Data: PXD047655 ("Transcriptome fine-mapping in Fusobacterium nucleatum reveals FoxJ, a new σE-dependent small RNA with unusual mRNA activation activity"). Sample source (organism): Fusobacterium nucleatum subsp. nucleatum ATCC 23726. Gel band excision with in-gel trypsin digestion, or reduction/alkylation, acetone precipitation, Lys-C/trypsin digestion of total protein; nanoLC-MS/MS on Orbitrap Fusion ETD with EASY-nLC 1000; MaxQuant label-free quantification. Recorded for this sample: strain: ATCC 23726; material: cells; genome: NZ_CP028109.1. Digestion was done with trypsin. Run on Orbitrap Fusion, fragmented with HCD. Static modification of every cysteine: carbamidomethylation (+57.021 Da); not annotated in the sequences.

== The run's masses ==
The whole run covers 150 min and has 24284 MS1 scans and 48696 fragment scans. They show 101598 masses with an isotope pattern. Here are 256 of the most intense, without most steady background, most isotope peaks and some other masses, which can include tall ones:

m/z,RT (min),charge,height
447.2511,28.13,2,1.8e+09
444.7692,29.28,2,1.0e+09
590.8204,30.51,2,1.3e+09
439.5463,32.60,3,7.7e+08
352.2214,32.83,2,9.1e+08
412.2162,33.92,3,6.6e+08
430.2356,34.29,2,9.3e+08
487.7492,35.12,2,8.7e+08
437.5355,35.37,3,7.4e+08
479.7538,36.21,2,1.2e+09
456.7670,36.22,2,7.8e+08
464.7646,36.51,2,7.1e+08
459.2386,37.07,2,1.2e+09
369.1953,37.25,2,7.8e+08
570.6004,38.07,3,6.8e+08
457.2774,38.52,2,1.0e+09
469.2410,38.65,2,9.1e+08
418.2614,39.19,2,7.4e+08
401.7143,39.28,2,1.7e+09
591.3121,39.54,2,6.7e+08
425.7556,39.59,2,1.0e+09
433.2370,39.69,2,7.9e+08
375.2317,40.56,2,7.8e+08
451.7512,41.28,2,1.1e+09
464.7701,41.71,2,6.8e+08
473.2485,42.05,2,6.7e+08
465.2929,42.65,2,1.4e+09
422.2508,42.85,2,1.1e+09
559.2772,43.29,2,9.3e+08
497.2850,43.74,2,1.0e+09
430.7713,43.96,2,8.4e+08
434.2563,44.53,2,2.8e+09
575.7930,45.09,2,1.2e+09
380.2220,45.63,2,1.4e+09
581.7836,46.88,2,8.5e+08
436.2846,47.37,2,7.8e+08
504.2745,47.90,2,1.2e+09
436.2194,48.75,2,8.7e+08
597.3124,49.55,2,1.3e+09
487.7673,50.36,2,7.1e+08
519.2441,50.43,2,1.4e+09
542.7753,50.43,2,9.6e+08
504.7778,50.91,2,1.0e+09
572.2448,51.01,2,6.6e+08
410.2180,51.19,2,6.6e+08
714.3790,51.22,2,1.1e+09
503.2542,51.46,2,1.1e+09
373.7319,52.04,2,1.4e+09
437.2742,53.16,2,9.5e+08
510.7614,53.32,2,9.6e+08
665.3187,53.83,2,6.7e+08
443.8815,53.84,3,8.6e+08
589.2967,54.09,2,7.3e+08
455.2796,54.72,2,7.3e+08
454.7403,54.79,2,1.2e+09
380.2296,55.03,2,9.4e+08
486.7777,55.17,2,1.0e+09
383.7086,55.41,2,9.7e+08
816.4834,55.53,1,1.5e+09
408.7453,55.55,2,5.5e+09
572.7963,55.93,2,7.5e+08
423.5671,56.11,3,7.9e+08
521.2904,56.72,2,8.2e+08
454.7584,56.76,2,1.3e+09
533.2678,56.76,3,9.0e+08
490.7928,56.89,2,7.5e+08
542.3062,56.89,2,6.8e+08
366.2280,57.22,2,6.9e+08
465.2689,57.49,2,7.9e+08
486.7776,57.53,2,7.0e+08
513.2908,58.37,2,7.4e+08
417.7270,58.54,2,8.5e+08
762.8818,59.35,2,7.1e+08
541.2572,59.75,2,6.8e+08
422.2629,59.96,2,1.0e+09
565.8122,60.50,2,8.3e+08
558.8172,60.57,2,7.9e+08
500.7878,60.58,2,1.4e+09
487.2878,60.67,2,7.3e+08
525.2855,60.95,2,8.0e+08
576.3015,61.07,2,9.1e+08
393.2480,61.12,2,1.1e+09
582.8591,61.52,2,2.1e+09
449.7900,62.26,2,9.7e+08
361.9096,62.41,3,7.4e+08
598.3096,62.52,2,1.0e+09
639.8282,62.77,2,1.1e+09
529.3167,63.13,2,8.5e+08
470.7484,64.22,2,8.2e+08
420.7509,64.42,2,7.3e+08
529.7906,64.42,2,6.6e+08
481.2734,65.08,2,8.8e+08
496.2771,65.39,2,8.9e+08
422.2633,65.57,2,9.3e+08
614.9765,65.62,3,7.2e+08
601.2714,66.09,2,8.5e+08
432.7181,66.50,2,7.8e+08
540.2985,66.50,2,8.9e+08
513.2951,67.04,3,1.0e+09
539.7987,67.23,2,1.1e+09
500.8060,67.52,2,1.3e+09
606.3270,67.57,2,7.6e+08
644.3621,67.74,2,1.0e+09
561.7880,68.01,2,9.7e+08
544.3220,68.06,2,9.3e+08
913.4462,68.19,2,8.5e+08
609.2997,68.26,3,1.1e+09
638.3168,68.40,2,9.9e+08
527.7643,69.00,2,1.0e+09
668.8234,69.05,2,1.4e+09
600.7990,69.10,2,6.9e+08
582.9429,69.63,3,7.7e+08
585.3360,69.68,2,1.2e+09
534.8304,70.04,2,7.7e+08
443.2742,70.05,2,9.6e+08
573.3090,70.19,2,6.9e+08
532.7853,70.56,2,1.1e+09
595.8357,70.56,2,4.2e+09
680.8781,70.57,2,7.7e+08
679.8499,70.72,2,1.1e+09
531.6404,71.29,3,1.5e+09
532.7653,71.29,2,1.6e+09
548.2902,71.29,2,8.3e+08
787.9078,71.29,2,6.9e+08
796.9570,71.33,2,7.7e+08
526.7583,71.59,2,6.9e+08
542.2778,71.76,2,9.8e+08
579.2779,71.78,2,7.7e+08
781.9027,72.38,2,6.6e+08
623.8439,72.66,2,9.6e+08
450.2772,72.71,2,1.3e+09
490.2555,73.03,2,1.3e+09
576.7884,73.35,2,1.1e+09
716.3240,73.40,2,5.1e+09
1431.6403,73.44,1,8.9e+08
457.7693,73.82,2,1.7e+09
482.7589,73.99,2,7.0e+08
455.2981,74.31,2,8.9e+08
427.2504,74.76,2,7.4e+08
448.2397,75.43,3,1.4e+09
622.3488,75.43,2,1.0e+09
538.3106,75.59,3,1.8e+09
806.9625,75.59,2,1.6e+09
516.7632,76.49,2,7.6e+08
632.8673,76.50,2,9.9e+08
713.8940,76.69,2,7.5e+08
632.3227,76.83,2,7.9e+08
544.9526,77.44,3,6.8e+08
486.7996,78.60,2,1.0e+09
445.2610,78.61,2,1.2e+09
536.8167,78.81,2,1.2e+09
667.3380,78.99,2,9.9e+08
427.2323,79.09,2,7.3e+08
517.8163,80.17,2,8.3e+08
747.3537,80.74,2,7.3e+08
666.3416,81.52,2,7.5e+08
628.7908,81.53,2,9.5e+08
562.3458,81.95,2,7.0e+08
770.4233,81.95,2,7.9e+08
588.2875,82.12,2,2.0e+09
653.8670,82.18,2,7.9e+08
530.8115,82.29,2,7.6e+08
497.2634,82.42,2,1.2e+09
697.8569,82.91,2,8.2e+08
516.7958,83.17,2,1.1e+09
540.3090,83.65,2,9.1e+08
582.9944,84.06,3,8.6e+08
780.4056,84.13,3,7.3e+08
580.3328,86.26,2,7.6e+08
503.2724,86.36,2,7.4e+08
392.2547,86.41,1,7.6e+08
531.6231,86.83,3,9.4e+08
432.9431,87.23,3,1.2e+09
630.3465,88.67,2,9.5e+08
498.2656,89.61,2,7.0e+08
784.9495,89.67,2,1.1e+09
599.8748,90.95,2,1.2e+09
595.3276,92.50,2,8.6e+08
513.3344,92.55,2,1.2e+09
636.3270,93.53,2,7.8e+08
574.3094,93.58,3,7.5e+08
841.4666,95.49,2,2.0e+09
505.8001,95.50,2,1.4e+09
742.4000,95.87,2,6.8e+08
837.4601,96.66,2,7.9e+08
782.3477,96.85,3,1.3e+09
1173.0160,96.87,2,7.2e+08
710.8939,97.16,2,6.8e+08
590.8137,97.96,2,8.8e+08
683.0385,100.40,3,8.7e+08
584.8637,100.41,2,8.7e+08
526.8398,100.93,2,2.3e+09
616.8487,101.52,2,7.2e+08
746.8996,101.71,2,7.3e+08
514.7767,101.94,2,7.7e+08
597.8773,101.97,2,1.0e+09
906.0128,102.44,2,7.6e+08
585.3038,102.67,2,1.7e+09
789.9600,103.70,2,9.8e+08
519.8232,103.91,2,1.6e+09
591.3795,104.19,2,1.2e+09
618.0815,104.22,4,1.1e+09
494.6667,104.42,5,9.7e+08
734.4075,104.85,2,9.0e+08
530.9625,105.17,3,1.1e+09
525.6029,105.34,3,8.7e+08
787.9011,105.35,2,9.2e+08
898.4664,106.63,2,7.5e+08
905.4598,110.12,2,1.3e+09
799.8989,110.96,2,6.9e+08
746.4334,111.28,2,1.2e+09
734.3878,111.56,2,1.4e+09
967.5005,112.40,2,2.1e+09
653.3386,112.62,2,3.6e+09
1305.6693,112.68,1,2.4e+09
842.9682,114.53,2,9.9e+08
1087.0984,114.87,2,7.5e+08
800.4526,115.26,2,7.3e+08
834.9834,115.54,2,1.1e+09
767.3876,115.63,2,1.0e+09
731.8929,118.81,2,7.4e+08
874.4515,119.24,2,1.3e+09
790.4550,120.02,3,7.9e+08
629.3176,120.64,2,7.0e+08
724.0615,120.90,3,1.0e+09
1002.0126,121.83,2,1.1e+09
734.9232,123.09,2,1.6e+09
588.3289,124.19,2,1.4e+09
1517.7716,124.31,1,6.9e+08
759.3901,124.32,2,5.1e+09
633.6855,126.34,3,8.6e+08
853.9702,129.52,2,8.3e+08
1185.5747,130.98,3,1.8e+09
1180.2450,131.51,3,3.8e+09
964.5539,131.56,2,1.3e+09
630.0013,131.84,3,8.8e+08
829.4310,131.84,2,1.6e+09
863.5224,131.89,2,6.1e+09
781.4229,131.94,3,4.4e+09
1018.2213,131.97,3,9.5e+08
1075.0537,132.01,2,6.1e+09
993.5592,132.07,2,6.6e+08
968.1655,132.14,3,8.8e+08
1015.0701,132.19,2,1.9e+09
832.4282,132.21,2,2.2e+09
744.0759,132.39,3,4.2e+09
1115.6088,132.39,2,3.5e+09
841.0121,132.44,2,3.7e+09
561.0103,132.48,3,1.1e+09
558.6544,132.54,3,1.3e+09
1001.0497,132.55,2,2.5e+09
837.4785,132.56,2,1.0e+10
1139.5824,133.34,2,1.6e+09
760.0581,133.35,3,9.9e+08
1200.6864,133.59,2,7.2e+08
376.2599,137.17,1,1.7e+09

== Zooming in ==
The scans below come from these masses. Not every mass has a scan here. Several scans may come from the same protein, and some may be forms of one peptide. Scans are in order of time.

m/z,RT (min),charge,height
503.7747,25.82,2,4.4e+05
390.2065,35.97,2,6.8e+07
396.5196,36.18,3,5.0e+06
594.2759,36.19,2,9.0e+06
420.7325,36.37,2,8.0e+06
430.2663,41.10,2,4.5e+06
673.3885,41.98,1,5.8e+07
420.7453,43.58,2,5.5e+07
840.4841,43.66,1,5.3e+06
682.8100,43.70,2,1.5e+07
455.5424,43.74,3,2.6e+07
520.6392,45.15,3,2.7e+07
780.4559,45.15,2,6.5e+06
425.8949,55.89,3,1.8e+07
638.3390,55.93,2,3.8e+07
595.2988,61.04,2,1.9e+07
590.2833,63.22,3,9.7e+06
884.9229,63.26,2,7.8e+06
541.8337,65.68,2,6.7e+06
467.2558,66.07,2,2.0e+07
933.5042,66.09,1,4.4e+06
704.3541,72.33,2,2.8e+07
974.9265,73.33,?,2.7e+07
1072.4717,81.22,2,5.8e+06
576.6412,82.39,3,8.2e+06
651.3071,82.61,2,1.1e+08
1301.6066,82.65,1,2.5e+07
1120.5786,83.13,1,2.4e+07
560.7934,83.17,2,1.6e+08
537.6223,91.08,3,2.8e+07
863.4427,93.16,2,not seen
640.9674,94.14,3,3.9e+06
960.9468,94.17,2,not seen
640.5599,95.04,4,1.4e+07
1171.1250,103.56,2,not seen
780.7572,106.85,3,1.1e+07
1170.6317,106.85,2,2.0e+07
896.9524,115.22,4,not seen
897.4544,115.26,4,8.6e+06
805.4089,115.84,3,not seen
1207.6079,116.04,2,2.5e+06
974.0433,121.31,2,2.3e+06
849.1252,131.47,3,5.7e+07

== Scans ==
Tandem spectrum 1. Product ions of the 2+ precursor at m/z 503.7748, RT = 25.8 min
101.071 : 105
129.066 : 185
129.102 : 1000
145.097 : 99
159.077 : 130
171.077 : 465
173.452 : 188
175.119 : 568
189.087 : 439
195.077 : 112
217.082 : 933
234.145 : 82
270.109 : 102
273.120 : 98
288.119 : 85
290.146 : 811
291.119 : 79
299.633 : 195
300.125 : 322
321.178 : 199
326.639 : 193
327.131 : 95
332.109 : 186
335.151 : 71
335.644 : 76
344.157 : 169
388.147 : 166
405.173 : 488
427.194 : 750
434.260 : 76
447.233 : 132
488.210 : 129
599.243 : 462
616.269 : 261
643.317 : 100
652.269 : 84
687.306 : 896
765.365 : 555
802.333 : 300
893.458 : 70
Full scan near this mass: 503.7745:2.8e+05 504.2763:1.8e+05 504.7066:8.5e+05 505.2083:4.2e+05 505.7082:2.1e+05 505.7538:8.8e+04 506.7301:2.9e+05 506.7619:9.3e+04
Matched peaks:
234.145	y2 +SK
321.178	y3 +S
434.260	y4 +I
765.365	y7 +SDE
893.458	y8 +K
447.233	y8^2+
129.102	y1-H2O
Peptide call: LKSDEISSK
Chance of being right: 90%

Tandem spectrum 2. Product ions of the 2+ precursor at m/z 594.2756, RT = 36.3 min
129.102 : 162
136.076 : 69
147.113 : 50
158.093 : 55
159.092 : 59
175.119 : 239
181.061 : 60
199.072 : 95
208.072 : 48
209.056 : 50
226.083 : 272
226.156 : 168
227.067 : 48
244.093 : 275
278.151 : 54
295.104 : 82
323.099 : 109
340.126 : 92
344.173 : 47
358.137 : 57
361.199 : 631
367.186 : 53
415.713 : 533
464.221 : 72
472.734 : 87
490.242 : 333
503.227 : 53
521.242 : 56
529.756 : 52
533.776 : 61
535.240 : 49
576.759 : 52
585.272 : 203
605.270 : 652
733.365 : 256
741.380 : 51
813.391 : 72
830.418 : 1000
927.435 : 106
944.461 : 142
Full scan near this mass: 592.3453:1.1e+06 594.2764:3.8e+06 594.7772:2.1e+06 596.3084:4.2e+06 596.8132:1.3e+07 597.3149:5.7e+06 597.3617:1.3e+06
Matched peaks:
175.119	y1 +R
361.199	y2 +W
490.242	y3 +E
605.270	y4 +D
733.365	y5 +K
367.186	y5^2+
830.418	y6 +P
415.713	y6^2+
944.461	y7 +N
472.734	y7^2+
529.756	y8^2+ +N
244.093	b2 +EN
358.137	b3 +N
158.093	y1-NH3
344.173	y2-NH3
813.391	y6-NH3
927.435	y7-NH3
464.221	y7-NH3^2+
521.242	y8-NH3^2+
226.083	b2-H2O
227.067	b2-NH3
340.126	b3-H2O
585.272	parent-H2O^2+
226.156	int PK
159.092	imm(W)
Peptide call: ENNPKDEWR
Chance of being right: 99%

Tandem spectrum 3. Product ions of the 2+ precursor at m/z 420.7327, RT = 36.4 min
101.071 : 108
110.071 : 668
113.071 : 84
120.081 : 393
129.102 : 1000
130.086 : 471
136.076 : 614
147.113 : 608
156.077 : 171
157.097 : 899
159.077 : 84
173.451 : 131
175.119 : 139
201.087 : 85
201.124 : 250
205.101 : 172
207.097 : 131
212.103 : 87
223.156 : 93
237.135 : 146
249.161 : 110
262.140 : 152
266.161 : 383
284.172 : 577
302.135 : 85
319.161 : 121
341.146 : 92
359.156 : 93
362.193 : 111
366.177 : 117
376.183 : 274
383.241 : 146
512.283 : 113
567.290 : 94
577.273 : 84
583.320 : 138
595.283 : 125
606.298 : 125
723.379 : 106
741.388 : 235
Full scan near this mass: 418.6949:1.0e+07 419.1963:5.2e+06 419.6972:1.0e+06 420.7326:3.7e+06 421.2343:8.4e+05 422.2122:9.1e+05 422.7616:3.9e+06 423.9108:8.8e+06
Matched peaks:
147.113	y1 +K
284.172	y2 +H
383.241	y3 +V
512.283	y4 +E
583.320	y5 +A
741.388	y7 +GT
157.097	b2 +VG
130.086	y1-NH3
266.161	y2-H2O
723.379	y7-H2O
362.193	y7-H2O^2+
129.102	a2
159.077	int GT
201.087	int AE
237.135	int VH
302.135	int TAE
359.156	int GTAE
366.177	int EVH
110.071	imm(H)
Peptide call: VGTAEVHK
Chance of being right: 99%

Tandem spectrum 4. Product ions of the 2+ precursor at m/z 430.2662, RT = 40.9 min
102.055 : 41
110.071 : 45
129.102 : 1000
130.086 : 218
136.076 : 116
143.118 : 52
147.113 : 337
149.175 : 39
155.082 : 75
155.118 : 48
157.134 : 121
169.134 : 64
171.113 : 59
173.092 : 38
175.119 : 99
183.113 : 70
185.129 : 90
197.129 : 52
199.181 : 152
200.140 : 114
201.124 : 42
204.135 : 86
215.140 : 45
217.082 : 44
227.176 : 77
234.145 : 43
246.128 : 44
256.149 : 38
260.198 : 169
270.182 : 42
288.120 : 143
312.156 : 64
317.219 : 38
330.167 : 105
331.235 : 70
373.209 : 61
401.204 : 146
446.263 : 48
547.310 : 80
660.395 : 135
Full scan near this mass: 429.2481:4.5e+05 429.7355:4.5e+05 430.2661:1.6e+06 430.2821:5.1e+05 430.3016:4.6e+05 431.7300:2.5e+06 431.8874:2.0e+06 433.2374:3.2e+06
Matched peaks:
147.113	y1 +K
260.198	y2 +I
331.235	y3 +A
446.263	y4 +D
547.310	y5 +T
660.395	y6 +L
200.140	b2 +AK
129.102	y1-H2O
130.086	y1-NH3
183.113	b2-NH3
256.149	b5-H2O^2+
288.120	int TDA
312.156	int LTD-H2O
330.167	int LTD
401.204	int LTDA
Peptide call: AKLTDAIK
Chance of being right: 99%

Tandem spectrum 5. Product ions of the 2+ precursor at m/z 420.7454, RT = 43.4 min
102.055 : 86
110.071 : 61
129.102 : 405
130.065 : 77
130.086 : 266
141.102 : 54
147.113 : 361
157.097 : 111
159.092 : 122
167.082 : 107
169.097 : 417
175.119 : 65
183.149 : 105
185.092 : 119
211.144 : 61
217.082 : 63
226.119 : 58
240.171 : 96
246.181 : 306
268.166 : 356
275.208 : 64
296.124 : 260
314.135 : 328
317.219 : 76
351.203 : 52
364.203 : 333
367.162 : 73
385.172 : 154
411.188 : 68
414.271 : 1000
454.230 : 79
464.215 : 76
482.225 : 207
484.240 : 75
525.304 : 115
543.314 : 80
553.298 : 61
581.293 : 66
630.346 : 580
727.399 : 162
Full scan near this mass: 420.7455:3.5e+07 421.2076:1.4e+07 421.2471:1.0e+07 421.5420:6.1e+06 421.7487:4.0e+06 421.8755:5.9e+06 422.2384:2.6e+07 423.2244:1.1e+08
Matched peaks:
147.113	y1 +K
246.181	y2 +V
317.219	y3 +A
414.271	y4 +P
543.314	y5 +E
630.346	y6 +S
727.399	y7 +P
364.203	y7^2+
211.144	b2 +LP
129.102	y1-H2O
130.086	y1-NH3
525.304	y5-H2O
183.149	a2
141.102	int PA-CO
157.097	int PS-CO
167.082	int PS-H2O
169.097	int PA
185.092	int PS
217.082	int SE
268.166	int PAV
296.124	int PSE-H2O
314.135	int PSE
385.172	int SEPA
411.188	int PSEP
482.225	int PSEPA
581.293	int PSEPAV
102.055	imm(E)
Peptide call: LPSEPAVK
Chance of being right: 99%

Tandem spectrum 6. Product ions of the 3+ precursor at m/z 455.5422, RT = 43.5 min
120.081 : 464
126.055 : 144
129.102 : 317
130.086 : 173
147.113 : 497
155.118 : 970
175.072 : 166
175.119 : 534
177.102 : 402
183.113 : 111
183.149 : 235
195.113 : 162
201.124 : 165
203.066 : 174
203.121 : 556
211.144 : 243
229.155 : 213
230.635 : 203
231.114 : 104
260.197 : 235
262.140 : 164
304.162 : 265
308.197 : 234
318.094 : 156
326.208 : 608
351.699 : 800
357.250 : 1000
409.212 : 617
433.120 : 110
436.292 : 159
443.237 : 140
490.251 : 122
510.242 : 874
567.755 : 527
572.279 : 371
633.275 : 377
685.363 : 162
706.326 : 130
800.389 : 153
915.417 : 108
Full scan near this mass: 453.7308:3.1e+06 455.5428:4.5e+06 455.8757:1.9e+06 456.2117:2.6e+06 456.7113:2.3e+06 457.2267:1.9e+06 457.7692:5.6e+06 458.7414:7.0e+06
Matched peaks:
175.119	y1 +R
304.162	y2 +E
230.635	y3^2+ +R
351.699	y5^2+ +IE
409.212	y6^2+ +D
510.242	y8^2+ +SD
567.755	y9^2+ +D
633.275	y10^2+ +M
231.114	b2 +VM
443.237	y3-NH3
572.279	y4-NH3
685.363	y5-NH3
800.389	y6-NH3
915.417	y7-NH3
203.121	a2
175.072	int DS-CO
203.066	int DS
318.094	int DSD
433.120	int DSDD
Peptide call: VMDSDDIERER
Chance of being right: 99%

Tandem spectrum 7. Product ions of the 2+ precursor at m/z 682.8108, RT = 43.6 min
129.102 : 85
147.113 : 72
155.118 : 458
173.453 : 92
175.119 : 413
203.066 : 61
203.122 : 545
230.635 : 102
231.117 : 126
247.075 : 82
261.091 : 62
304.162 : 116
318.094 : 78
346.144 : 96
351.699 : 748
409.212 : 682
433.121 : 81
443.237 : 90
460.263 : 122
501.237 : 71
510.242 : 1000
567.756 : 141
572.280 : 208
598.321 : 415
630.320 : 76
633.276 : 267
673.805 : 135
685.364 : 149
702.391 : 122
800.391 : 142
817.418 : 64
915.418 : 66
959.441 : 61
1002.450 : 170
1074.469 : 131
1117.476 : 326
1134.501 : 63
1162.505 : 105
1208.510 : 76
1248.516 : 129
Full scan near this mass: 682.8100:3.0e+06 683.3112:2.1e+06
The same neutral mass as scan 6, in a different charge state and at about the same time. Shared peaks include that scan's b2, y1, y2, y5^2+, y6^2+, y8^2+, y9^2+ and y10^2+.
Matched peaks:
175.119	y1 +R
304.162	y2 +E
460.263	y3 +R
702.391	y5 +IE
351.699	y5^2+
817.418	y6 +D
409.212	y6^2+
510.242	y8^2+ +SD
1134.501	y9 +D
567.756	y9^2+
633.276	y10^2+ +M
231.117	b2 +VM
346.144	b3 +D
443.237	y3-NH3
572.280	y4-NH3
685.364	y5-NH3
800.391	y6-NH3
915.418	y7-NH3
1002.450	y8-NH3
501.237	y8-H2O^2+
1117.476	y9-NH3
1248.516	y10-NH3
203.122	a2
673.805	parent-H2O^2+
203.066	int DS
247.075	int MD
318.094	int DSD
433.121	int DSDD
Peptide call: VMDSDDIERER
Chance of being right: 99%

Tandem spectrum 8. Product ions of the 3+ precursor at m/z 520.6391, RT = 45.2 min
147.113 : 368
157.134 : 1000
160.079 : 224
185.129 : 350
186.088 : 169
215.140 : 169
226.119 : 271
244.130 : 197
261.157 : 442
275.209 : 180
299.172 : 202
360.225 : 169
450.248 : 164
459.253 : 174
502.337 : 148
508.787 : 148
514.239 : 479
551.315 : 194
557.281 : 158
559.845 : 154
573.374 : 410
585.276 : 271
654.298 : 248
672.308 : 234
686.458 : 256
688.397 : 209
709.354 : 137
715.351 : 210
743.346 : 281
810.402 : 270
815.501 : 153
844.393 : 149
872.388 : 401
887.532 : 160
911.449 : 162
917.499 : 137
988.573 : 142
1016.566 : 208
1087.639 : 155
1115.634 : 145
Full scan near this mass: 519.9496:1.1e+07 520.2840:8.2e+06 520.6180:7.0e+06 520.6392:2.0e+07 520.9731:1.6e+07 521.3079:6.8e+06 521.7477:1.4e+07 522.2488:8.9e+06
Matched peaks:
147.113	y1 +K
261.157	y2 +N
360.225	y3 +V
559.845	y10^2+
688.397	y12^2+ +EQ
185.129	b2 +AL
551.315	b10^2+
244.130	y2-NH3
157.134	a2
Peptide call: ALEQGHRPIVVVNK
Chance of being right: 90%
Probably co-isolated: ERNNASAEIANLKK, 3+, precursor 519.95. Ions: y2 275.209, y4 502.337, b4 514.239, y5 573.374, b5 585.276, b6 672.308, y6 686.458, b7 743.346, y7 815.501, b8 872.388

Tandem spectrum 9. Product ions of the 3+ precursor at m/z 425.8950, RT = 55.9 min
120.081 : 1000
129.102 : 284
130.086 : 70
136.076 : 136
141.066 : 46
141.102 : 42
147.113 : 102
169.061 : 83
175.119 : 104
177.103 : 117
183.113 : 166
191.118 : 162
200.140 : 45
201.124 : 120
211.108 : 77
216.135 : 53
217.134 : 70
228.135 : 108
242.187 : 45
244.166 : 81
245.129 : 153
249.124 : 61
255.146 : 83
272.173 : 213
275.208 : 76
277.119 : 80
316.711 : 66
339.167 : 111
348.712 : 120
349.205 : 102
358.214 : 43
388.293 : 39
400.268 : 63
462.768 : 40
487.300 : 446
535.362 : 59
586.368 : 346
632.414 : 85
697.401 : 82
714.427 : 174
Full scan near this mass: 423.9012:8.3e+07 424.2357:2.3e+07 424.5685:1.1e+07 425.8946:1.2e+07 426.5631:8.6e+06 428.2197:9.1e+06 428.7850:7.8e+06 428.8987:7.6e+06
Matched peaks:
175.119	y1 +R
272.173	y2 +P
400.268	y3 +K
487.300	y4 +S
586.368	y5 +V
714.427	y6 +Q
255.146	y2-NH3
697.401	y6-NH3
348.712	y6-H2O^2+
349.205	y6-NH3^2+
462.768	y8-H2O^2+
169.061	b2-H2O
200.140	int VQ-CO
216.135	int SK
228.135	int VQ
249.124	int FE-CO
277.119	int FE
120.081	imm(F)
Peptide call: EGFEVQVSKPR
Chance of being right: 99%

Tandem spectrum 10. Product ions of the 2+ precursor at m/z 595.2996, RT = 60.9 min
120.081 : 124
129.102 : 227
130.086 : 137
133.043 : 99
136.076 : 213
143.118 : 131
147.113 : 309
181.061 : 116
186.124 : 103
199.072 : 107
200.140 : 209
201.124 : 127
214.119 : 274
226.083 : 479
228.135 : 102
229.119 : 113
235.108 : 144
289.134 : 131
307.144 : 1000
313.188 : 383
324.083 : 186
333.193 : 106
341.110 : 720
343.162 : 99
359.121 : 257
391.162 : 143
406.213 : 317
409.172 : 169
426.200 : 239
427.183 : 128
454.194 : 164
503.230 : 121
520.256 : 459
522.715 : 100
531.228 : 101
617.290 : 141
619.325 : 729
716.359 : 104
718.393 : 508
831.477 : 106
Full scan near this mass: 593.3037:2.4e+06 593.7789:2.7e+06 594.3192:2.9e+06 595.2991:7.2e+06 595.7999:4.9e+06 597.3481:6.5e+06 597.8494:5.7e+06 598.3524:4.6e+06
Matched peaks:
147.113	y1 +K
307.144	y2 +C
406.213	y3 +V
520.256	y4 +N
619.325	y5 +V
718.393	y6 +V
831.477	y7 +L
359.121	b3 +END
129.102	y1-H2O
130.086	y1-NH3
289.134	y2-H2O
503.230	y4-NH3
226.083	b2-H2O
341.110	b3-H2O
454.194	b4-H2O
186.124	int VN-CO
201.124	int DL-CO
214.119	int VN
229.119	int DL
313.188	int VVN
343.162	int NDL
133.043	imm(C(cam))
Peptide call: ENDLVVNVCK
Chance of being right: 99%

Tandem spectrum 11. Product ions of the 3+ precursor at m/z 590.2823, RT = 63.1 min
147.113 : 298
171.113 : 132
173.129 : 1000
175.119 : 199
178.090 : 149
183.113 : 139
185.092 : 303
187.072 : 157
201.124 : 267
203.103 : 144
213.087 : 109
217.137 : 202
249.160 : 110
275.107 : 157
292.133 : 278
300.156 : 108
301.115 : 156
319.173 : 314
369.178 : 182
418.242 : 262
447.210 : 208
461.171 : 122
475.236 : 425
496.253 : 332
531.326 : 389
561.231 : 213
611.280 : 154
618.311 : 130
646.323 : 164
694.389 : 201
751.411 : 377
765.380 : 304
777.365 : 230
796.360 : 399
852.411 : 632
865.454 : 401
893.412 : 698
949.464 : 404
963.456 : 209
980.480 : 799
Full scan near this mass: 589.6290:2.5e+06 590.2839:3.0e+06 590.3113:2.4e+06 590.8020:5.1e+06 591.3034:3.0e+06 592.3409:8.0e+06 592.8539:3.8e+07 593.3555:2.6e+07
Matched peaks:
175.119	y1 +R
496.253	y4 +GYT
611.280	y5 +D
796.360	y7 +GQ
893.412	y8 +P
447.210	y8^2+
646.323	b6
777.365	b7 +M
183.113	b2-NH3
301.115	int GQD
Peptide call: KAEMVSMVPGQDGYTR
Chance of being right: 90%

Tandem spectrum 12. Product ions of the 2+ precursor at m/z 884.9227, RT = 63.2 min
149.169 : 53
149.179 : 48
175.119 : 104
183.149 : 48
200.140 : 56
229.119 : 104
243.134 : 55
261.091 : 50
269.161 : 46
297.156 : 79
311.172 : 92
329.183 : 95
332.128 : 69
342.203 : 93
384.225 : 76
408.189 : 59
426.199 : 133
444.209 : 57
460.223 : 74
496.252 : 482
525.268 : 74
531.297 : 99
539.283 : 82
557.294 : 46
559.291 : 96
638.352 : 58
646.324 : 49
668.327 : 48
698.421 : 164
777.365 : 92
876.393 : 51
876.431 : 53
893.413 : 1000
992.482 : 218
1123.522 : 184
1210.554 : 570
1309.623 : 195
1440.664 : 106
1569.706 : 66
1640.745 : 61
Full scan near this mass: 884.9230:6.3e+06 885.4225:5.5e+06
Same neutral mass as scan 11, at another charge and at about the same time. Recurring here: that scan's b6, b7, y1, y4 and y8.
Matched peaks:
175.119	y1 +R
496.252	y4 +GYT
893.413	y8
992.482	y9 +V
1123.522	y10 +M
1210.554	y11 +S
1309.623	y12 +V
1440.664	y13 +M
1569.706	y14 +E
1640.745	y15 +A
200.140	b2 +KA
329.183	b3 +E
460.223	b4 +M
559.291	b5 +V
646.324	b6 +S
777.365	b7 +M
876.431	b8 +V
311.172	b3-H2O
531.297	a5
261.091	int EM
332.128	int AEM
Peptide call: KAEMVSMVPGQDGYTR
Chance of being right: 99%

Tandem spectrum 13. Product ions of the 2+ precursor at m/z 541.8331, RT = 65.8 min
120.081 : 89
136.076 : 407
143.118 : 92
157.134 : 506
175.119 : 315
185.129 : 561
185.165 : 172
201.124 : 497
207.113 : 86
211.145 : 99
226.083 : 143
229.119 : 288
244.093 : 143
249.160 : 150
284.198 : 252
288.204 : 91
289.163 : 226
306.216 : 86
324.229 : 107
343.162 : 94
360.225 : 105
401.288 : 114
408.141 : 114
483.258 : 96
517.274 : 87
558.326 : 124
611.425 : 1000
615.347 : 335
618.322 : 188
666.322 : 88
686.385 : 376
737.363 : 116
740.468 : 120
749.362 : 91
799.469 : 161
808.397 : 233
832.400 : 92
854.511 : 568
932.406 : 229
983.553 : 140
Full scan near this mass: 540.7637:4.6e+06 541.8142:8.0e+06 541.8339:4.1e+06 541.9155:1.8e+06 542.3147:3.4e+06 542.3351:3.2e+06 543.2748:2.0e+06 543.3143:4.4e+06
Matched peaks:
360.225	y4
558.326	y6 +PT
615.347	y7 +G
686.385	y8 +A
799.469	y9 +I
185.129	b2 +AI
284.198	b3 +V
157.134	a2
Peptide call: AIVIAGPTGVGK
Chance of being right: 99%
Probably co-isolated: VENEPIIIR, 2+, precursor 541.81. Ions: y1 175.119, b2 229.119, y2 288.204, b3 343.162, y3 401.288, y5 611.425, y6 740.468, y7 854.511, y8 983.553

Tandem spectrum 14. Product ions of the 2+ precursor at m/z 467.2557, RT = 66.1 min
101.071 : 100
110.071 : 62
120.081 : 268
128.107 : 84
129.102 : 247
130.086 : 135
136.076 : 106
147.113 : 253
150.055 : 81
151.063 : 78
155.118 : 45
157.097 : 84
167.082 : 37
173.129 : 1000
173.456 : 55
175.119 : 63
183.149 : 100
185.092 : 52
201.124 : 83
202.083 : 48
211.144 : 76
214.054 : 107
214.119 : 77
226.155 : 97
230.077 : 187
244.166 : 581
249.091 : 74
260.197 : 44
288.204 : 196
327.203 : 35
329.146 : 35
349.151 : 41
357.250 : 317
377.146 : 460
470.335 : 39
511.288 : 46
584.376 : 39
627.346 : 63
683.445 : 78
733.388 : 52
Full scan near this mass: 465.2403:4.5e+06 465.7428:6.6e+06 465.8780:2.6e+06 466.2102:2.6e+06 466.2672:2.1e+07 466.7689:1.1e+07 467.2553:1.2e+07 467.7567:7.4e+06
Matched peaks:
147.113	y1 +K
244.166	y2 +P
357.250	y3 +I
733.388	y6 +NDF
201.124	b2 +TV
129.102	y1-H2O
130.086	y1-NH3
226.155	y2-H2O
173.129	a2
183.149	int IP-CO
202.083	int ND-CO
211.144	int IP
214.119	int VN
230.077	int ND
329.146	int VND
377.146	int NDF
120.081	imm(F)
Peptide call: TVNDFIPK
Chance of being right: 98%

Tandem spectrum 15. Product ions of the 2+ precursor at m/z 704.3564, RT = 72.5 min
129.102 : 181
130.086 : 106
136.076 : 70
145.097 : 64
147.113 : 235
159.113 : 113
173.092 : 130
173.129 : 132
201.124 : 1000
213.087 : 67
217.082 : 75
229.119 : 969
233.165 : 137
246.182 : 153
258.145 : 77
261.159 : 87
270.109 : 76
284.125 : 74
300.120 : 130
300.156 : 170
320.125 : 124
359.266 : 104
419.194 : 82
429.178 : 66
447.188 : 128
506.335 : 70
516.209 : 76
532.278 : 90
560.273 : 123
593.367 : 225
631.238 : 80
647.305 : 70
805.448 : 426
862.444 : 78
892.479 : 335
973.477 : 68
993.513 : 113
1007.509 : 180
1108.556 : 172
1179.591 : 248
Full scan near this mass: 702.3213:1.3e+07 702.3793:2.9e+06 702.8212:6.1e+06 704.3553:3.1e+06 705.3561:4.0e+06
Matched peaks:
147.113	y1 +K
246.182	y2 +V
359.266	y3 +I
506.335	y4 +F
593.367	y5 +S
805.448	y7 +PD
892.479	y8 +S
1007.509	y9 +D
1108.556	y10 +T
1179.591	y11 +A
229.119	b2 +VE
300.156	b3 +A
129.102	y1-H2O
130.086	y1-NH3
201.124	a2
145.097	int AT-CO
173.092	int AT
213.087	int PD
217.082	int TD
233.165	int FI-CO
261.159	int FI
300.120	int DSP
447.188	int PDSF
560.273	int PDSFI
Peptide call: VEATDSPDSFIVK
Chance of being right: 99%

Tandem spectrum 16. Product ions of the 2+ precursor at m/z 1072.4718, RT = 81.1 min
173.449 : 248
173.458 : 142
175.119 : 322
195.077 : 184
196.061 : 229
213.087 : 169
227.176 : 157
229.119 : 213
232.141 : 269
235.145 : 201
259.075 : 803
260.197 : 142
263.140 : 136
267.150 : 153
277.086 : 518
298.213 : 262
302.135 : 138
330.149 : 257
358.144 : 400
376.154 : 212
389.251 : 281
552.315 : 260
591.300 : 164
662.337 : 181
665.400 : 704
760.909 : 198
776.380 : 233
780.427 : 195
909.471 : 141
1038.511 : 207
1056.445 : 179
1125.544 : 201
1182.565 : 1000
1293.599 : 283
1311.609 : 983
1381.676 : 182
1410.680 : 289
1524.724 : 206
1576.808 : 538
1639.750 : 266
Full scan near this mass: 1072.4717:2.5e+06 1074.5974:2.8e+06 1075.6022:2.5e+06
Matched peaks:
175.119	y1 +R
389.251	y3 +TL
552.315	y4 +Y
665.400	y5 +L
780.427	y6 +D
909.471	y7 +E
1038.511	y8 +E
1125.544	y9 +S
1182.565	y10 +G
1311.609	y11 +E
1410.680	y12 +V
1524.724	y13 +N
1639.750	y14 +D
277.086	b2 +EM(+15.99)
376.154	b3 +V
1293.599	y11-H2O
213.087	b2-CH4SO
259.075	b2-H2O
358.144	b3-H2O
229.119	int VE
Peptide call: EM(+15.99)VEDNVEGSEEDLYTLR
Chance of being right: 99%

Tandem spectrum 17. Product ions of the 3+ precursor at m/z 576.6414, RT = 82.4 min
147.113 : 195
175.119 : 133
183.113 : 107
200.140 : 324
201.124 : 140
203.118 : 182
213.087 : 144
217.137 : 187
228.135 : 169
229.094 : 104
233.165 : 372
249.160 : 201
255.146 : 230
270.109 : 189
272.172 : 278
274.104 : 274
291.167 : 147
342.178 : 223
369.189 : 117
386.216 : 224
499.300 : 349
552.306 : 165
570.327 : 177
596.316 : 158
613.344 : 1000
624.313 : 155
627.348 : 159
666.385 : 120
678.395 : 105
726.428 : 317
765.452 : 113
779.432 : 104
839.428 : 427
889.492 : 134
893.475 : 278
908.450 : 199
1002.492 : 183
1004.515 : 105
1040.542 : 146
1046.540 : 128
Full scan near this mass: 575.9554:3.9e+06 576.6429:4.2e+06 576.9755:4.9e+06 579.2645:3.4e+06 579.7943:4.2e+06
Matched peaks:
175.119	y1 +R
272.172	y2 +P
386.216	y3 +N
499.300	y4 +L
613.344	y5 +N
726.428	y6 +L
889.492	y7 +Y
1004.515	y8 +D
570.327	b5
627.348	b6 +G
839.428	b8 +PD
1002.492	b9 +Y
255.146	y2-NH3
369.189	y3-NH3
596.316	y5-NH3
200.140	int LN-CO
213.087	int PD
228.135	int LN
270.109	int GPD
342.178	int NLN
Peptide call: KNDVLGPDYLNLNPR
Chance of being right: 99%
Probably co-isolated: LFNNLYIEK, 2+, precursor 577.32. Ions: y1 147.113, y4 552.306, y6 779.432, y7 893.475, y8 1040.542

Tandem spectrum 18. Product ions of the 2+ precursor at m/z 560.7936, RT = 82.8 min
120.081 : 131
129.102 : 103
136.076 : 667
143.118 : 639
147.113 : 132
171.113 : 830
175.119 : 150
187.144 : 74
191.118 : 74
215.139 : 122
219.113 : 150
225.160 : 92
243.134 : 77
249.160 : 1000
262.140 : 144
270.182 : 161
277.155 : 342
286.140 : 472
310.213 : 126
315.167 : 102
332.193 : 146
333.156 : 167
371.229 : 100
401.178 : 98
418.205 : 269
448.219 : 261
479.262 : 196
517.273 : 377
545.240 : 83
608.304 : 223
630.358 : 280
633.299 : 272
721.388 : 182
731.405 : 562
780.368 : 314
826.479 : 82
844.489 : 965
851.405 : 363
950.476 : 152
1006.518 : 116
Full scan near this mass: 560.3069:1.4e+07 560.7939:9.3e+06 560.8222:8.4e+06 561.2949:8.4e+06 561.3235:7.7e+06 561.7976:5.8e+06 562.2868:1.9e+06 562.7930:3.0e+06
Matched peaks:
147.113	y1 +K
262.140	y2 +D
448.219	y3 +W
633.299	y5 +AN
780.368	y6 +F
851.405	y7 +A
950.476	y8 +V
171.113	b2 +VA
270.182	b3 +V
129.102	y1-H2O
545.240	y4-NH3
143.118	a2
333.156	int FAN
120.081	imm(F)
Peptide call: VAVAFANWDK
Chance of being right: 99%
Probably co-isolated: YILTIVGGER, 2+, precursor 560.82. Ions: y1 175.119, b2 277.155, y4 418.205, y5 517.273, y6 630.358, y7 731.405, y8 844.489

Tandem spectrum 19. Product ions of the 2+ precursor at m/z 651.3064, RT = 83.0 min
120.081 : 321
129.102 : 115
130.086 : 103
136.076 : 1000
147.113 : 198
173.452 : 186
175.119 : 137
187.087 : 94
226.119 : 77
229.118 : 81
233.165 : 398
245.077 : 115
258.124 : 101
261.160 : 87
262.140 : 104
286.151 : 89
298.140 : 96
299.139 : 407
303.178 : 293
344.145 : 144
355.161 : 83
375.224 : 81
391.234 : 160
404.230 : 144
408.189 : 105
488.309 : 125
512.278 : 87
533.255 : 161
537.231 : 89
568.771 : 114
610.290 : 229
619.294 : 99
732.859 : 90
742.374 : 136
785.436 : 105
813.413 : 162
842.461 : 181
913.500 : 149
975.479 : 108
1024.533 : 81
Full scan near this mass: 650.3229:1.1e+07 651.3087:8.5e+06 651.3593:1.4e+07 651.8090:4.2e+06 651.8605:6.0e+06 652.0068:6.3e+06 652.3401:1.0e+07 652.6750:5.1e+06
Matched peaks:
147.113	y1 +K
404.230	y3 +WA
975.479	y8
129.102	y1-H2O
130.086	y1-NH3
299.139	a2
344.145	int DEV
136.076	imm(Y)
Peptide call: YYDEVVEWAK
Chance of being right: 90%

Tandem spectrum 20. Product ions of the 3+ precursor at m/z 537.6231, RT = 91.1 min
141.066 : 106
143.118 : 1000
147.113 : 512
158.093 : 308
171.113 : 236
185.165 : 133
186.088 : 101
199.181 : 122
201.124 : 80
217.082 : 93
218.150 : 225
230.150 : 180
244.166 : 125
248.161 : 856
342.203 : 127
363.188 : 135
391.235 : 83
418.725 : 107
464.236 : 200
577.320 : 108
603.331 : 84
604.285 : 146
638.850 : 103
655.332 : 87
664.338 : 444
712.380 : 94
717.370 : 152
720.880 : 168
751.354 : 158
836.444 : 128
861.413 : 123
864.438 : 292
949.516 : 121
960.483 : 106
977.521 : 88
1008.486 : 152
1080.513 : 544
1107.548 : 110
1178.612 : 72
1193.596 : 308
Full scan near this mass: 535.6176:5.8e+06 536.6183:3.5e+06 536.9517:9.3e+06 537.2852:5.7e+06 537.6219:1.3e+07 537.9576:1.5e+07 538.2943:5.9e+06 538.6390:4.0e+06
Matched peaks:
147.113	y1 +K
248.161	y2 +T
363.188	y3 +D
464.236	y4 +T
577.320	y5 +L
664.338	y11^2+
720.880	y12^2+ +I
171.113	b2 +GL
230.150	y2-H2O
655.332	y11-H2O^2+
143.118	a2
217.082	int TD
Peptide call: GLIGFRNEFLTDTK
Chance of being right: 99%

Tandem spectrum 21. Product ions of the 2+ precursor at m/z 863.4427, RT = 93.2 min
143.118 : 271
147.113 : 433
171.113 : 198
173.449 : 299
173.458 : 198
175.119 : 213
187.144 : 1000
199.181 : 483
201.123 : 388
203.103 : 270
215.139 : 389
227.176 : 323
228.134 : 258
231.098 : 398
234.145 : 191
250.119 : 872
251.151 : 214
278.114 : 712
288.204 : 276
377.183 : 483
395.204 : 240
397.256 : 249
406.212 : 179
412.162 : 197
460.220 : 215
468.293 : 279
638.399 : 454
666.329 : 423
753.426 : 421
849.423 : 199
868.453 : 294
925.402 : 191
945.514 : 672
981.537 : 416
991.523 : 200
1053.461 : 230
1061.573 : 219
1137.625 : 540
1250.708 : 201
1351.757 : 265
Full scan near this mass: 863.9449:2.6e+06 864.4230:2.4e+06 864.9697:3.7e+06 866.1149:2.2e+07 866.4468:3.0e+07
Matched peaks: -
Peptide call: not identified

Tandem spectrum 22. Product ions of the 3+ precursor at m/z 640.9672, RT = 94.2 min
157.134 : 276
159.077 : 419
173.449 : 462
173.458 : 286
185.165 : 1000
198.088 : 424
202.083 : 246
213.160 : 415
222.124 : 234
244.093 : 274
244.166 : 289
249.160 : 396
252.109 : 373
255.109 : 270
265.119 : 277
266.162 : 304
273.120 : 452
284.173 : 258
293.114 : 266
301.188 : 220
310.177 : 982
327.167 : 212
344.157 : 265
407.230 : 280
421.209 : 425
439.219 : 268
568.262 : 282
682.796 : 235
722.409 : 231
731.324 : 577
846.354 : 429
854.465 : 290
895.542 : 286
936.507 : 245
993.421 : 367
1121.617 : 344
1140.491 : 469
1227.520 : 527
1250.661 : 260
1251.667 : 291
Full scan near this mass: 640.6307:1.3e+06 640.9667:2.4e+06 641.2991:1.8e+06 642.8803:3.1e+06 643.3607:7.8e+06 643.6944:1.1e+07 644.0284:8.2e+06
Matched peaks:
310.177	y2 +YK
439.219	y3 +E
568.262	y4 +E
731.324	y5 +Y
846.354	y6 +D
993.421	y7 +F
1140.491	y8 +F
1227.520	y9 +S
682.796	y10^2+ +H
159.077	b2 +GT
421.209	y3-H2O
198.088	b3-H2O
Peptide call: GTGILNHSFFDYEEYK via the M+1 peak
Chance of being right: 99%

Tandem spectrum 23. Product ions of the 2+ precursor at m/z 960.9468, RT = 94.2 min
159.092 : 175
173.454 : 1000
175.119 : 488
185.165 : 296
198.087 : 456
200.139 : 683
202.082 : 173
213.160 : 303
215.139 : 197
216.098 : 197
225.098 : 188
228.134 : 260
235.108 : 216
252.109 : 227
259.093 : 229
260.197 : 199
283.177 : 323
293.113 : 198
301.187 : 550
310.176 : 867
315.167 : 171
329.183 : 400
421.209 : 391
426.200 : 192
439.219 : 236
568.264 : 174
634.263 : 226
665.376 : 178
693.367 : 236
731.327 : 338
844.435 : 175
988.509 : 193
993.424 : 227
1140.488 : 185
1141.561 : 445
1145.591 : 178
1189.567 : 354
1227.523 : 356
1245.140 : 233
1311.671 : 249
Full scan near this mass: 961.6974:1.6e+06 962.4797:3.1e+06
Matched peaks:
310.176	y2 +YK
439.219	y3 +E
568.264	y4 +E
731.327	y5 +Y
993.424	y7 +FD
1140.488	y8 +F
1227.523	y9 +S
216.098	b3 +GTG
329.183	b4 +I
693.367	b7 +LNH
1189.567	b11
421.209	y3-H2O
198.087	b3-H2O
301.187	a4
665.376	a7
Peptide call: GTGILNHSFFDYEEYK via the M+1 peak
Chance of being right: 99%

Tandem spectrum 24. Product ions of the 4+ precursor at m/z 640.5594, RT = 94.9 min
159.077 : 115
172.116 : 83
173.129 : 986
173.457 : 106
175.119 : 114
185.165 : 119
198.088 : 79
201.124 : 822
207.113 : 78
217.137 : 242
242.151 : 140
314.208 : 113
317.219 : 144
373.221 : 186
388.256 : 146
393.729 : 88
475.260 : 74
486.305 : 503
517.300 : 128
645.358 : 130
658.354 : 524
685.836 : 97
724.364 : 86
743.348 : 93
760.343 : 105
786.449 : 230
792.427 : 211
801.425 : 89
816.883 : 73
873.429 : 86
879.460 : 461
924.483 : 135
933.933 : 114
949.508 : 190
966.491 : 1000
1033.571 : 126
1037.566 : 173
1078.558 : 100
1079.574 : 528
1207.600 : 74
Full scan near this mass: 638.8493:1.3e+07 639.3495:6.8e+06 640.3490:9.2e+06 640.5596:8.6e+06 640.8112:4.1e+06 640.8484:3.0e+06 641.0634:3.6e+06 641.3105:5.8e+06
Matched peaks:
175.119	y1 +R
373.221	y3 +PT
486.305	y4 +I
658.354	y6 +GD
786.449	y7 +K
393.729	y7^2+
949.508	y8 +Y
475.260	y8^2+
1078.558	y9 +E
1207.600	y10 +E
685.836	y11^2+ +Y
743.348	y12^2+ +D
816.883	y13^2+ +F
933.933	y15^2+ +SF
159.077	b2 +GT
198.088	b3-H2O
Peptide call: GTGILNHSFFDYEEYKGDIPTR
Chance of being right: 99%
Probably co-isolated: SLLSSFQEAGIK, 2+, precursor 640.35. Ions: b2 201.124, b3 314.208, y3 317.219, y4 388.256, y5 517.300, y6 645.358, y7 792.427, y8 879.460, y9 966.491, y10 1079.574

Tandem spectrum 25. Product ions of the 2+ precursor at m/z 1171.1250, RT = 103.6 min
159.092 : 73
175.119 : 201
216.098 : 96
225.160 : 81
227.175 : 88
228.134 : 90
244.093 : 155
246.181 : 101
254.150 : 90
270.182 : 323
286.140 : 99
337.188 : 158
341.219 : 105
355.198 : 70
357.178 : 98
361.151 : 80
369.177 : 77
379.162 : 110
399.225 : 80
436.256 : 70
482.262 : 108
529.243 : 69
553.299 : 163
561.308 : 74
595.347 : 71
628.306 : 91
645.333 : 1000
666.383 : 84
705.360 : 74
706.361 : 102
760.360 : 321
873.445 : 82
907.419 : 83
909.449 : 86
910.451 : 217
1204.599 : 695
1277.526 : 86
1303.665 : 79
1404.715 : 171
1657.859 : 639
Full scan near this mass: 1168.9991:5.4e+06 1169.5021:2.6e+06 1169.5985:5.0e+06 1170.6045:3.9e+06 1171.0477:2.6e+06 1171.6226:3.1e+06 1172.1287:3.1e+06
Matched peaks:
175.119	y1 +R
645.333	y5
760.360	y6 +N(+0.98)
873.445	y7 +L
1204.599	y10 +PYA
1303.665	y11 +V
1404.715	y12 +T
1657.859	y15 +PGV
270.182	b3 +GVL
628.306	y5-NH3
666.383	b7-H2O
216.098	int QD-CO
227.175	int LI
228.134	int NL
244.093	int QD
254.150	int PGV
355.198	int PGVT
357.178	int LQD
Peptide call: GVLIATEPGVTVPYALN(+0.98)NLQDR
Chance of being right: 90%

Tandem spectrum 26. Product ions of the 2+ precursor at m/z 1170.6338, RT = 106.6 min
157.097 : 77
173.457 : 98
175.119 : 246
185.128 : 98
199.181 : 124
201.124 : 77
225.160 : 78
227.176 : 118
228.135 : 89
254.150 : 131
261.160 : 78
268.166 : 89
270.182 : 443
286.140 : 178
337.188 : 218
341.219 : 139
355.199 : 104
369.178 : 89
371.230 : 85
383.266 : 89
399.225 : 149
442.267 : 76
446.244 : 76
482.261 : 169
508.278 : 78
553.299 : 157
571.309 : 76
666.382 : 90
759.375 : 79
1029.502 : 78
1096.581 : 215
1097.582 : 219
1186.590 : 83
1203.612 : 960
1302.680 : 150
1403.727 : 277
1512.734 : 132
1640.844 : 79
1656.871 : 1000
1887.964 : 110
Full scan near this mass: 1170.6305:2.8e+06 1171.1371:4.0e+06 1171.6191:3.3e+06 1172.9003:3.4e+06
Against scan 25, the neutral mass is about 0.98 Da lighter. Shared peaks include that scan's b3 and y1. Moved by the same mass: that scan's y6 to 759.375, y10 to 1203.612, y11 to 1302.680, y12 to 1403.727, y15 to 1656.871.
Matched peaks:
175.119	y1 +R
759.375	y6
1203.612	y10
1302.680	y11 +V
1403.727	y12 +T
1656.871	y15 +PGV
157.097	b2 +GV
270.182	b3 +L
383.266	b4 +I
1186.590	y10-NH3
666.382	b7-H2O
185.128	int IA
199.181	int LI-CO
201.124	int VT
227.176	int LI
228.135	int LN
254.150	int PGV
355.199	int PGVT
Peptide call: GVLIATEPGVTVPYALNNLQDR
Chance of being right: 90%

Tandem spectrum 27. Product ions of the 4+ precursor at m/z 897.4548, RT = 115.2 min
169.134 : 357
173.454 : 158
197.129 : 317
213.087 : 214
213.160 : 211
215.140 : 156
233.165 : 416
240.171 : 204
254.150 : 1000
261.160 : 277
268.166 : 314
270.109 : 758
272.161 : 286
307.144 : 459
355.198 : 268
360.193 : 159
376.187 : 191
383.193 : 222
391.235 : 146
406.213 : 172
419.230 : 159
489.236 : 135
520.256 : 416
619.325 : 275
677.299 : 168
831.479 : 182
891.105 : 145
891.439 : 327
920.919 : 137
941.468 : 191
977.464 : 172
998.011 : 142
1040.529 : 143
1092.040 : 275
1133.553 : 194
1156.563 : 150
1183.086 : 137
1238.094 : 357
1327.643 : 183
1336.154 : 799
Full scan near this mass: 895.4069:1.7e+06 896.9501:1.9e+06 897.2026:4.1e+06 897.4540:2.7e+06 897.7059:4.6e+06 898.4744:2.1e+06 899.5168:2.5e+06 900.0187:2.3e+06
Relative to scan 10, this peptide measures about 2397.21 Da heavier. Shared peaks include scan 10's y2, y3, y4, y5 and y7.
Matched peaks:
307.144	y2 +CK
406.213	y3 +V
520.256	y4 +N
619.325	y5 +V
831.479	y7 +LV
941.468	y16^2+
998.011	y17^2+ +I
1092.040	y19^2+ +GM
1156.563	y20^2+ +E
1238.094	y21^2+ +Y
1336.154	y23^2+ +PV
891.105	y23^3+
272.161	b3 +GTL
419.230	b4 +F
1327.643	y23-NH3^2+
254.150	b3-H2O
391.235	a4
169.134	int VP-CO
197.129	int VP
213.160	int IV
215.140	int TL
233.165	int LF-CO
261.160	int LF
360.193	int PVY
376.187	int FLD
489.236	int FLDP(+15.99)
677.299	int PVYEGM
891.439	y23^3+ 13C
Peptide call: GTLFLDP(+15.99)GVPVYEGMIVGEHNRENDLVVNVCK
Chance of being right: 90%

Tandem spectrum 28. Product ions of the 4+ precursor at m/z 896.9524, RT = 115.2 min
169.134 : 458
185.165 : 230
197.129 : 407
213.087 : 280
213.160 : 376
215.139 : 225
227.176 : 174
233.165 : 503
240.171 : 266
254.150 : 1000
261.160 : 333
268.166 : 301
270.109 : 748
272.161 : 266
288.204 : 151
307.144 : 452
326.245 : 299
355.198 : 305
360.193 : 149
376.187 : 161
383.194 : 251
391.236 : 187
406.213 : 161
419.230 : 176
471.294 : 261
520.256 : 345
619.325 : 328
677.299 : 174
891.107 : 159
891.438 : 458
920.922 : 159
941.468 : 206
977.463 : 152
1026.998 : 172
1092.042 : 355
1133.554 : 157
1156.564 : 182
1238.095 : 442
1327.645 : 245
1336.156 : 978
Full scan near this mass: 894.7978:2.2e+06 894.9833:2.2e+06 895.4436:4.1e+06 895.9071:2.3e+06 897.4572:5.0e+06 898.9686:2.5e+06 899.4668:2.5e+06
Relative to scan 10, this peptide measures about 2395.20 Da heavier. The peaks in common include scan 10's y2, y3, y4 and y5.
Matched peaks:
307.144	y2 +CK
406.213	y3 +V
520.256	y4 +N
619.325	y5 +V
941.468	y16^2+
1092.042	y19^2+ +GMI
1156.564	y20^2+ +E
1238.095	y21^2+ +Y
1336.156	y23^2+ +PV
891.107	y23^3+
272.161	b3 +GTL
419.230	b4 +F
1327.645	y23-NH3^2+
254.150	b3-H2O
391.236	a4
169.134	int PV-CO
185.165	int IV-CO
197.129	int PV
213.087	int DP
213.160	int IV
215.139	int TL
233.165	int LF-CO
261.160	int LF
268.166	int PGI
270.109	int DPG
360.193	int PVY
376.187	int FLD
383.194	int LDPG
677.299	int PVYEGM
891.438	y23^3+ 13C
Peptide call: GTLFLDPGIPVYEGMIVGEHNRENDLVVNVCK
Chance of being right: 90%

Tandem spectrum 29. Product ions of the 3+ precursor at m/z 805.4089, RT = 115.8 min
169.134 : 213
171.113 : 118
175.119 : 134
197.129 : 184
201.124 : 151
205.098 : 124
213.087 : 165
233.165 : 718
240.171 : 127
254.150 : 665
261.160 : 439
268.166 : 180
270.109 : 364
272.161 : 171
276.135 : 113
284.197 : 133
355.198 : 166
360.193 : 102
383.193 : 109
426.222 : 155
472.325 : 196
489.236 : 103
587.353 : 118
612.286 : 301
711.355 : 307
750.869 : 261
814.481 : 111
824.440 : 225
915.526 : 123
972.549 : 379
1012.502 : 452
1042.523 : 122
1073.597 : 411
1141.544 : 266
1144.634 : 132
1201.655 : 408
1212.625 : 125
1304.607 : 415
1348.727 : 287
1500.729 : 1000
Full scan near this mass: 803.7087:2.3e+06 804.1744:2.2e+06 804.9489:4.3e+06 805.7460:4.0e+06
Matched peaks:
175.119	y1 +R
426.222	y3 +HN
612.286	y5 +GE
711.355	y6 +V
824.440	y7 +I
1012.502	y9 +GM
1141.544	y10 +E
1304.607	y11 +Y
1500.729	y13 +PV
750.869	y13^2+
272.161	b3 +GTL
254.150	b3-H2O
169.134	int PV-CO
171.113	int GI
197.129	int PV
213.087	int DP
233.165	int LF-CO
261.160	int LF
268.166	int PGI
270.109	int DPG
360.193	int PVY
383.193	int LDPG
489.236	int PVYE
Peptide call: GTLFLDPGIPVYEGMIVGEHNR
Chance of being right: 90%

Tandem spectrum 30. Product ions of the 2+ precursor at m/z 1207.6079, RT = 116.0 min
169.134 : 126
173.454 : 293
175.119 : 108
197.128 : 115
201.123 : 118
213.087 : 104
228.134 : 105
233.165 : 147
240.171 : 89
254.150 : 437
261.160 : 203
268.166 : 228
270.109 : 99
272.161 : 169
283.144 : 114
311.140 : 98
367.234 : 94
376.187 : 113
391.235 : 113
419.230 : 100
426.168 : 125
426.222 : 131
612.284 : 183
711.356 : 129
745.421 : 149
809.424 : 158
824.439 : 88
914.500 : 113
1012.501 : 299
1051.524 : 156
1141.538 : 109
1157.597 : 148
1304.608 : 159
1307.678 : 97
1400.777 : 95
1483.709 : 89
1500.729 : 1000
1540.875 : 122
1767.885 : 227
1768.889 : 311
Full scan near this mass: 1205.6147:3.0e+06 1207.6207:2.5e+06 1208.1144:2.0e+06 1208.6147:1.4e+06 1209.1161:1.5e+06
Same neutral mass as scan 29, in a different charge state and at about the same time. The peaks in common include that scan's y3, y5, y6, y7, y9, y10, y11 and y13.
Matched peaks:
175.119	y1 +R
426.222	y3 +HN
612.284	y5 +GE
711.356	y6 +V
824.439	y7 +I
1012.501	y9 +GM
1141.538	y10 +E
1304.608	y11 +Y
1500.729	y13 +PV
1767.885	y16 +PGI
272.161	b3 +GTL
419.230	b4 +F
914.500	b9
1483.709	y13-NH3
254.150	b3-H2O
391.235	a4
169.134	int PV-CO
197.128	int PV
213.087	int DP
233.165	int LF-CO
261.160	int LF
268.166	int PGI
270.109	int DPG
367.234	int GIPV
376.187	int FLD
1768.889	y16 13C
Peptide call: GTLFLDPGIPVYEGMIVGEHNR
Chance of being right: 99%

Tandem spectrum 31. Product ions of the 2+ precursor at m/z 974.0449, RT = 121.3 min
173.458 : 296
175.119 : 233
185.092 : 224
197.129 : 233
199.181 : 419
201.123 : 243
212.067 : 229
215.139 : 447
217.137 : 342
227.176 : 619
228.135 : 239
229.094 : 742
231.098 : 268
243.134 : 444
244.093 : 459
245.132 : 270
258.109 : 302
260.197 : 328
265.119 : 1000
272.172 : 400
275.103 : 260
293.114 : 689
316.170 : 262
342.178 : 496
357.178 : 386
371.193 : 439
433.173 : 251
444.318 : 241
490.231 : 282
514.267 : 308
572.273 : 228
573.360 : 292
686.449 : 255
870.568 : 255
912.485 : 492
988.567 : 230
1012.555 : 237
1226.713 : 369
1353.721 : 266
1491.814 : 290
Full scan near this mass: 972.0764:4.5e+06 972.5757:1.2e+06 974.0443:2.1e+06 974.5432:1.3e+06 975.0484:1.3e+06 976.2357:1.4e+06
Matched peaks:
260.197	y2 +LK
444.318	y4 +LA
573.360	y5 +E
686.449	y6 +L
870.568	y8 +AL
1226.713	y11 +NNQ
293.114	b2 +EY
275.103	b2-H2O
265.119	a2
342.178	int LNN
Peptide call: EYLTTLNNQALLELALK
Chance of being right: 90%

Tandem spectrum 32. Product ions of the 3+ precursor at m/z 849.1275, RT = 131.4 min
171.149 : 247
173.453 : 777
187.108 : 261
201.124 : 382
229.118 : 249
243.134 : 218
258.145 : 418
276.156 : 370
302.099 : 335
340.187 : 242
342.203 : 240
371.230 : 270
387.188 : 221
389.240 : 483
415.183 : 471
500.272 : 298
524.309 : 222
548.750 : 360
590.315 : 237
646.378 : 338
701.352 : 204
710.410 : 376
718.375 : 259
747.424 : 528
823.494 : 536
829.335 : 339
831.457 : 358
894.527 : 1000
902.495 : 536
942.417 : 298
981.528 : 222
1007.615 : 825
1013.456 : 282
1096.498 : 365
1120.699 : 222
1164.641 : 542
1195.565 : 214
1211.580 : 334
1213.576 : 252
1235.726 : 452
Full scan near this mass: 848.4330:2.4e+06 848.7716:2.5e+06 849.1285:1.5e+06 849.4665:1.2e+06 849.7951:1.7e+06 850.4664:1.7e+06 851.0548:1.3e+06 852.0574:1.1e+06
Matched peaks:
276.156	y2 +EK
389.240	y3 +I
646.378	y6 +GTV
747.424	y7 +T
981.528	y9 +SF
1211.580	y11 +DD
371.230	b3 +KLE
710.410	b6 +PIE
823.494	b7 +L
894.527	b8 +A
1007.615	b9 +L
1120.699	b10 +I
1235.726	b11 +D
258.145	y2-H2O
201.124	int TV
229.118	int ID
243.134	int LE
340.187	int LEP
342.203	int LID
524.309	int PIELA
Peptide call: KLEPIELALIDVDDSFTGTVIEK
Chance of being right: 99%

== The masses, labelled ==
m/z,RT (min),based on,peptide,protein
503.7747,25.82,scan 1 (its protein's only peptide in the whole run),LKSDEISSK,CD-NTase-associated protein 15 domain-containing protein (D5RFK0) (rests on one peptide)
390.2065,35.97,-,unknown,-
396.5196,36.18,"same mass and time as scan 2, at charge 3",ENNPKDEWR,DUF4367 domain-containing protein (D5RBM0)
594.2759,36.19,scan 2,ENNPKDEWR,DUF4367 domain-containing protein (D5RBM0)
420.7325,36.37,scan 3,VGTAEVHK,pdxH2
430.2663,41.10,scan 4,AKLTDAIK,pdxH2
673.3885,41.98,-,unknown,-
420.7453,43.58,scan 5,LPSEPAVK,Na+/H+ antiporter family protein (D5RCR7)
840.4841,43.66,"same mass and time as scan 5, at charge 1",LPSEPAVK,Na+/H+ antiporter family protein (D5RCR7)
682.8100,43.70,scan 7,VMDSDDIERER,typA
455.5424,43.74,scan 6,VMDSDDIERER,typA
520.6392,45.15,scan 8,ALEQGHRPIVVVNK,typA
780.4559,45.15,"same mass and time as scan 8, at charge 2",ALEQGHRPIVVVNK,typA
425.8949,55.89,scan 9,EGFEVQVSKPR,typA
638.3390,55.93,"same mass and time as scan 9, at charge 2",EGFEVQVSKPR,typA
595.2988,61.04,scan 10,ENDLVVNVCK,typA
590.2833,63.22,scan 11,KAEMVSMVPGQDGYTR,typA
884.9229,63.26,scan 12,KAEMVSMVPGQDGYTR,typA
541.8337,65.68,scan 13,AIVIAGPTGVGK,miaA
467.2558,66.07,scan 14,TVNDFIPK,DUF4367 domain-containing protein (D5RBM0)
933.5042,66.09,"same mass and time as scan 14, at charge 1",TVNDFIPK,DUF4367 domain-containing protein (D5RBM0)
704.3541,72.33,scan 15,VEATDSPDSFIVK,typA
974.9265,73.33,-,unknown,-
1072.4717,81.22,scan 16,EM(+15.99)VEDNVEGSEEDLYTLR,Na+/H+ antiporter family protein (D5RCR7)
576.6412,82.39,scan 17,KNDVLGPDYLNLNPR,DUF4367 domain-containing protein (D5RBM0)
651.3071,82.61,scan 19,YYDEVVEWAK,pdxH2
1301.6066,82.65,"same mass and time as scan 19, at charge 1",YYDEVVEWAK,pdxH2
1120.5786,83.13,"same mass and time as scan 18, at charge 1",VAVAFANWDK,pdxH2
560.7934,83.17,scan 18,VAVAFANWDK,pdxH2
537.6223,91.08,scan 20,GLIGFRNEFLTDTK,typA
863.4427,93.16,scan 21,unknown,-
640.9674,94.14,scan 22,GTGILNHSFFDYEEYK via the M+1 peak,typA
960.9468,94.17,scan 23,GTGILNHSFFDYEEYK via the M+1 peak,typA
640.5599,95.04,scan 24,GTGILNHSFFDYEEYKGDIPTR,typA
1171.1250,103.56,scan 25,GVLIATEPGVTVPYALN(+0.98)NLQDR,typA
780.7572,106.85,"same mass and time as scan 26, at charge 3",GVLIATEPGVTVPYALNNLQDR,typA
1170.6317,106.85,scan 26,GVLIATEPGVTVPYALNNLQDR,typA
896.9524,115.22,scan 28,GTLFLDPGIPVYEGMIVGEHNRENDLVVNVCK,typA
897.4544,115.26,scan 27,GTLFLDP(+15.99)GVPVYEGMIVGEHNRENDLVVNVCK,a variant or close relative of typA
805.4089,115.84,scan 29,GTLFLDPGIPVYEGMIVGEHNR,typA
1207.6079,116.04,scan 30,GTLFLDPGIPVYEGMIVGEHNR,typA
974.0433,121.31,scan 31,EYLTTLNNQALLELALK,miaA
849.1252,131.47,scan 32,KLEPIELALIDVDDSFTGTVIEK,typA

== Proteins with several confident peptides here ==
- Scans 2, 14 and 17: 3 peptides of DUF4367 domain-containing protein (HMPREF0397_0605, D5RBM0). These scans cover residues 30-37, 71-85 and 205-213 of its 239 residues.
- Scans 3, 4, 18 and 19: 4 peptides of Pyridoxamine 5'-phosphate oxidase family protein (pdxH2, D5RCF9). These scans cover residues 2-9, 73-82, 89-96 and 100-109 of its 140 residues.
- Scans 5 and 16: 2 peptides of Na+/H+ antiporter family protein (HMPREF0397_1002, D5RCR7). These scans cover residues 444-461 and 537-544 of its 549 residues.
- Scans 6, 7, 8, 9, 10, 11, 12, 15, 20, 22, 23, 24, 25, 26, 27, 28, 29, 30 and 32: 14 peptides of Large ribosomal subunit assembly factor BipA (typA, D5RAP1) or of its close relatives.
- Scans 13 and 31: 2 peptides of tRNA dimethylallyltransferase (miaA, Q8R5Z6). These scans cover residues 7-18 and 124-140 of its 303 residues.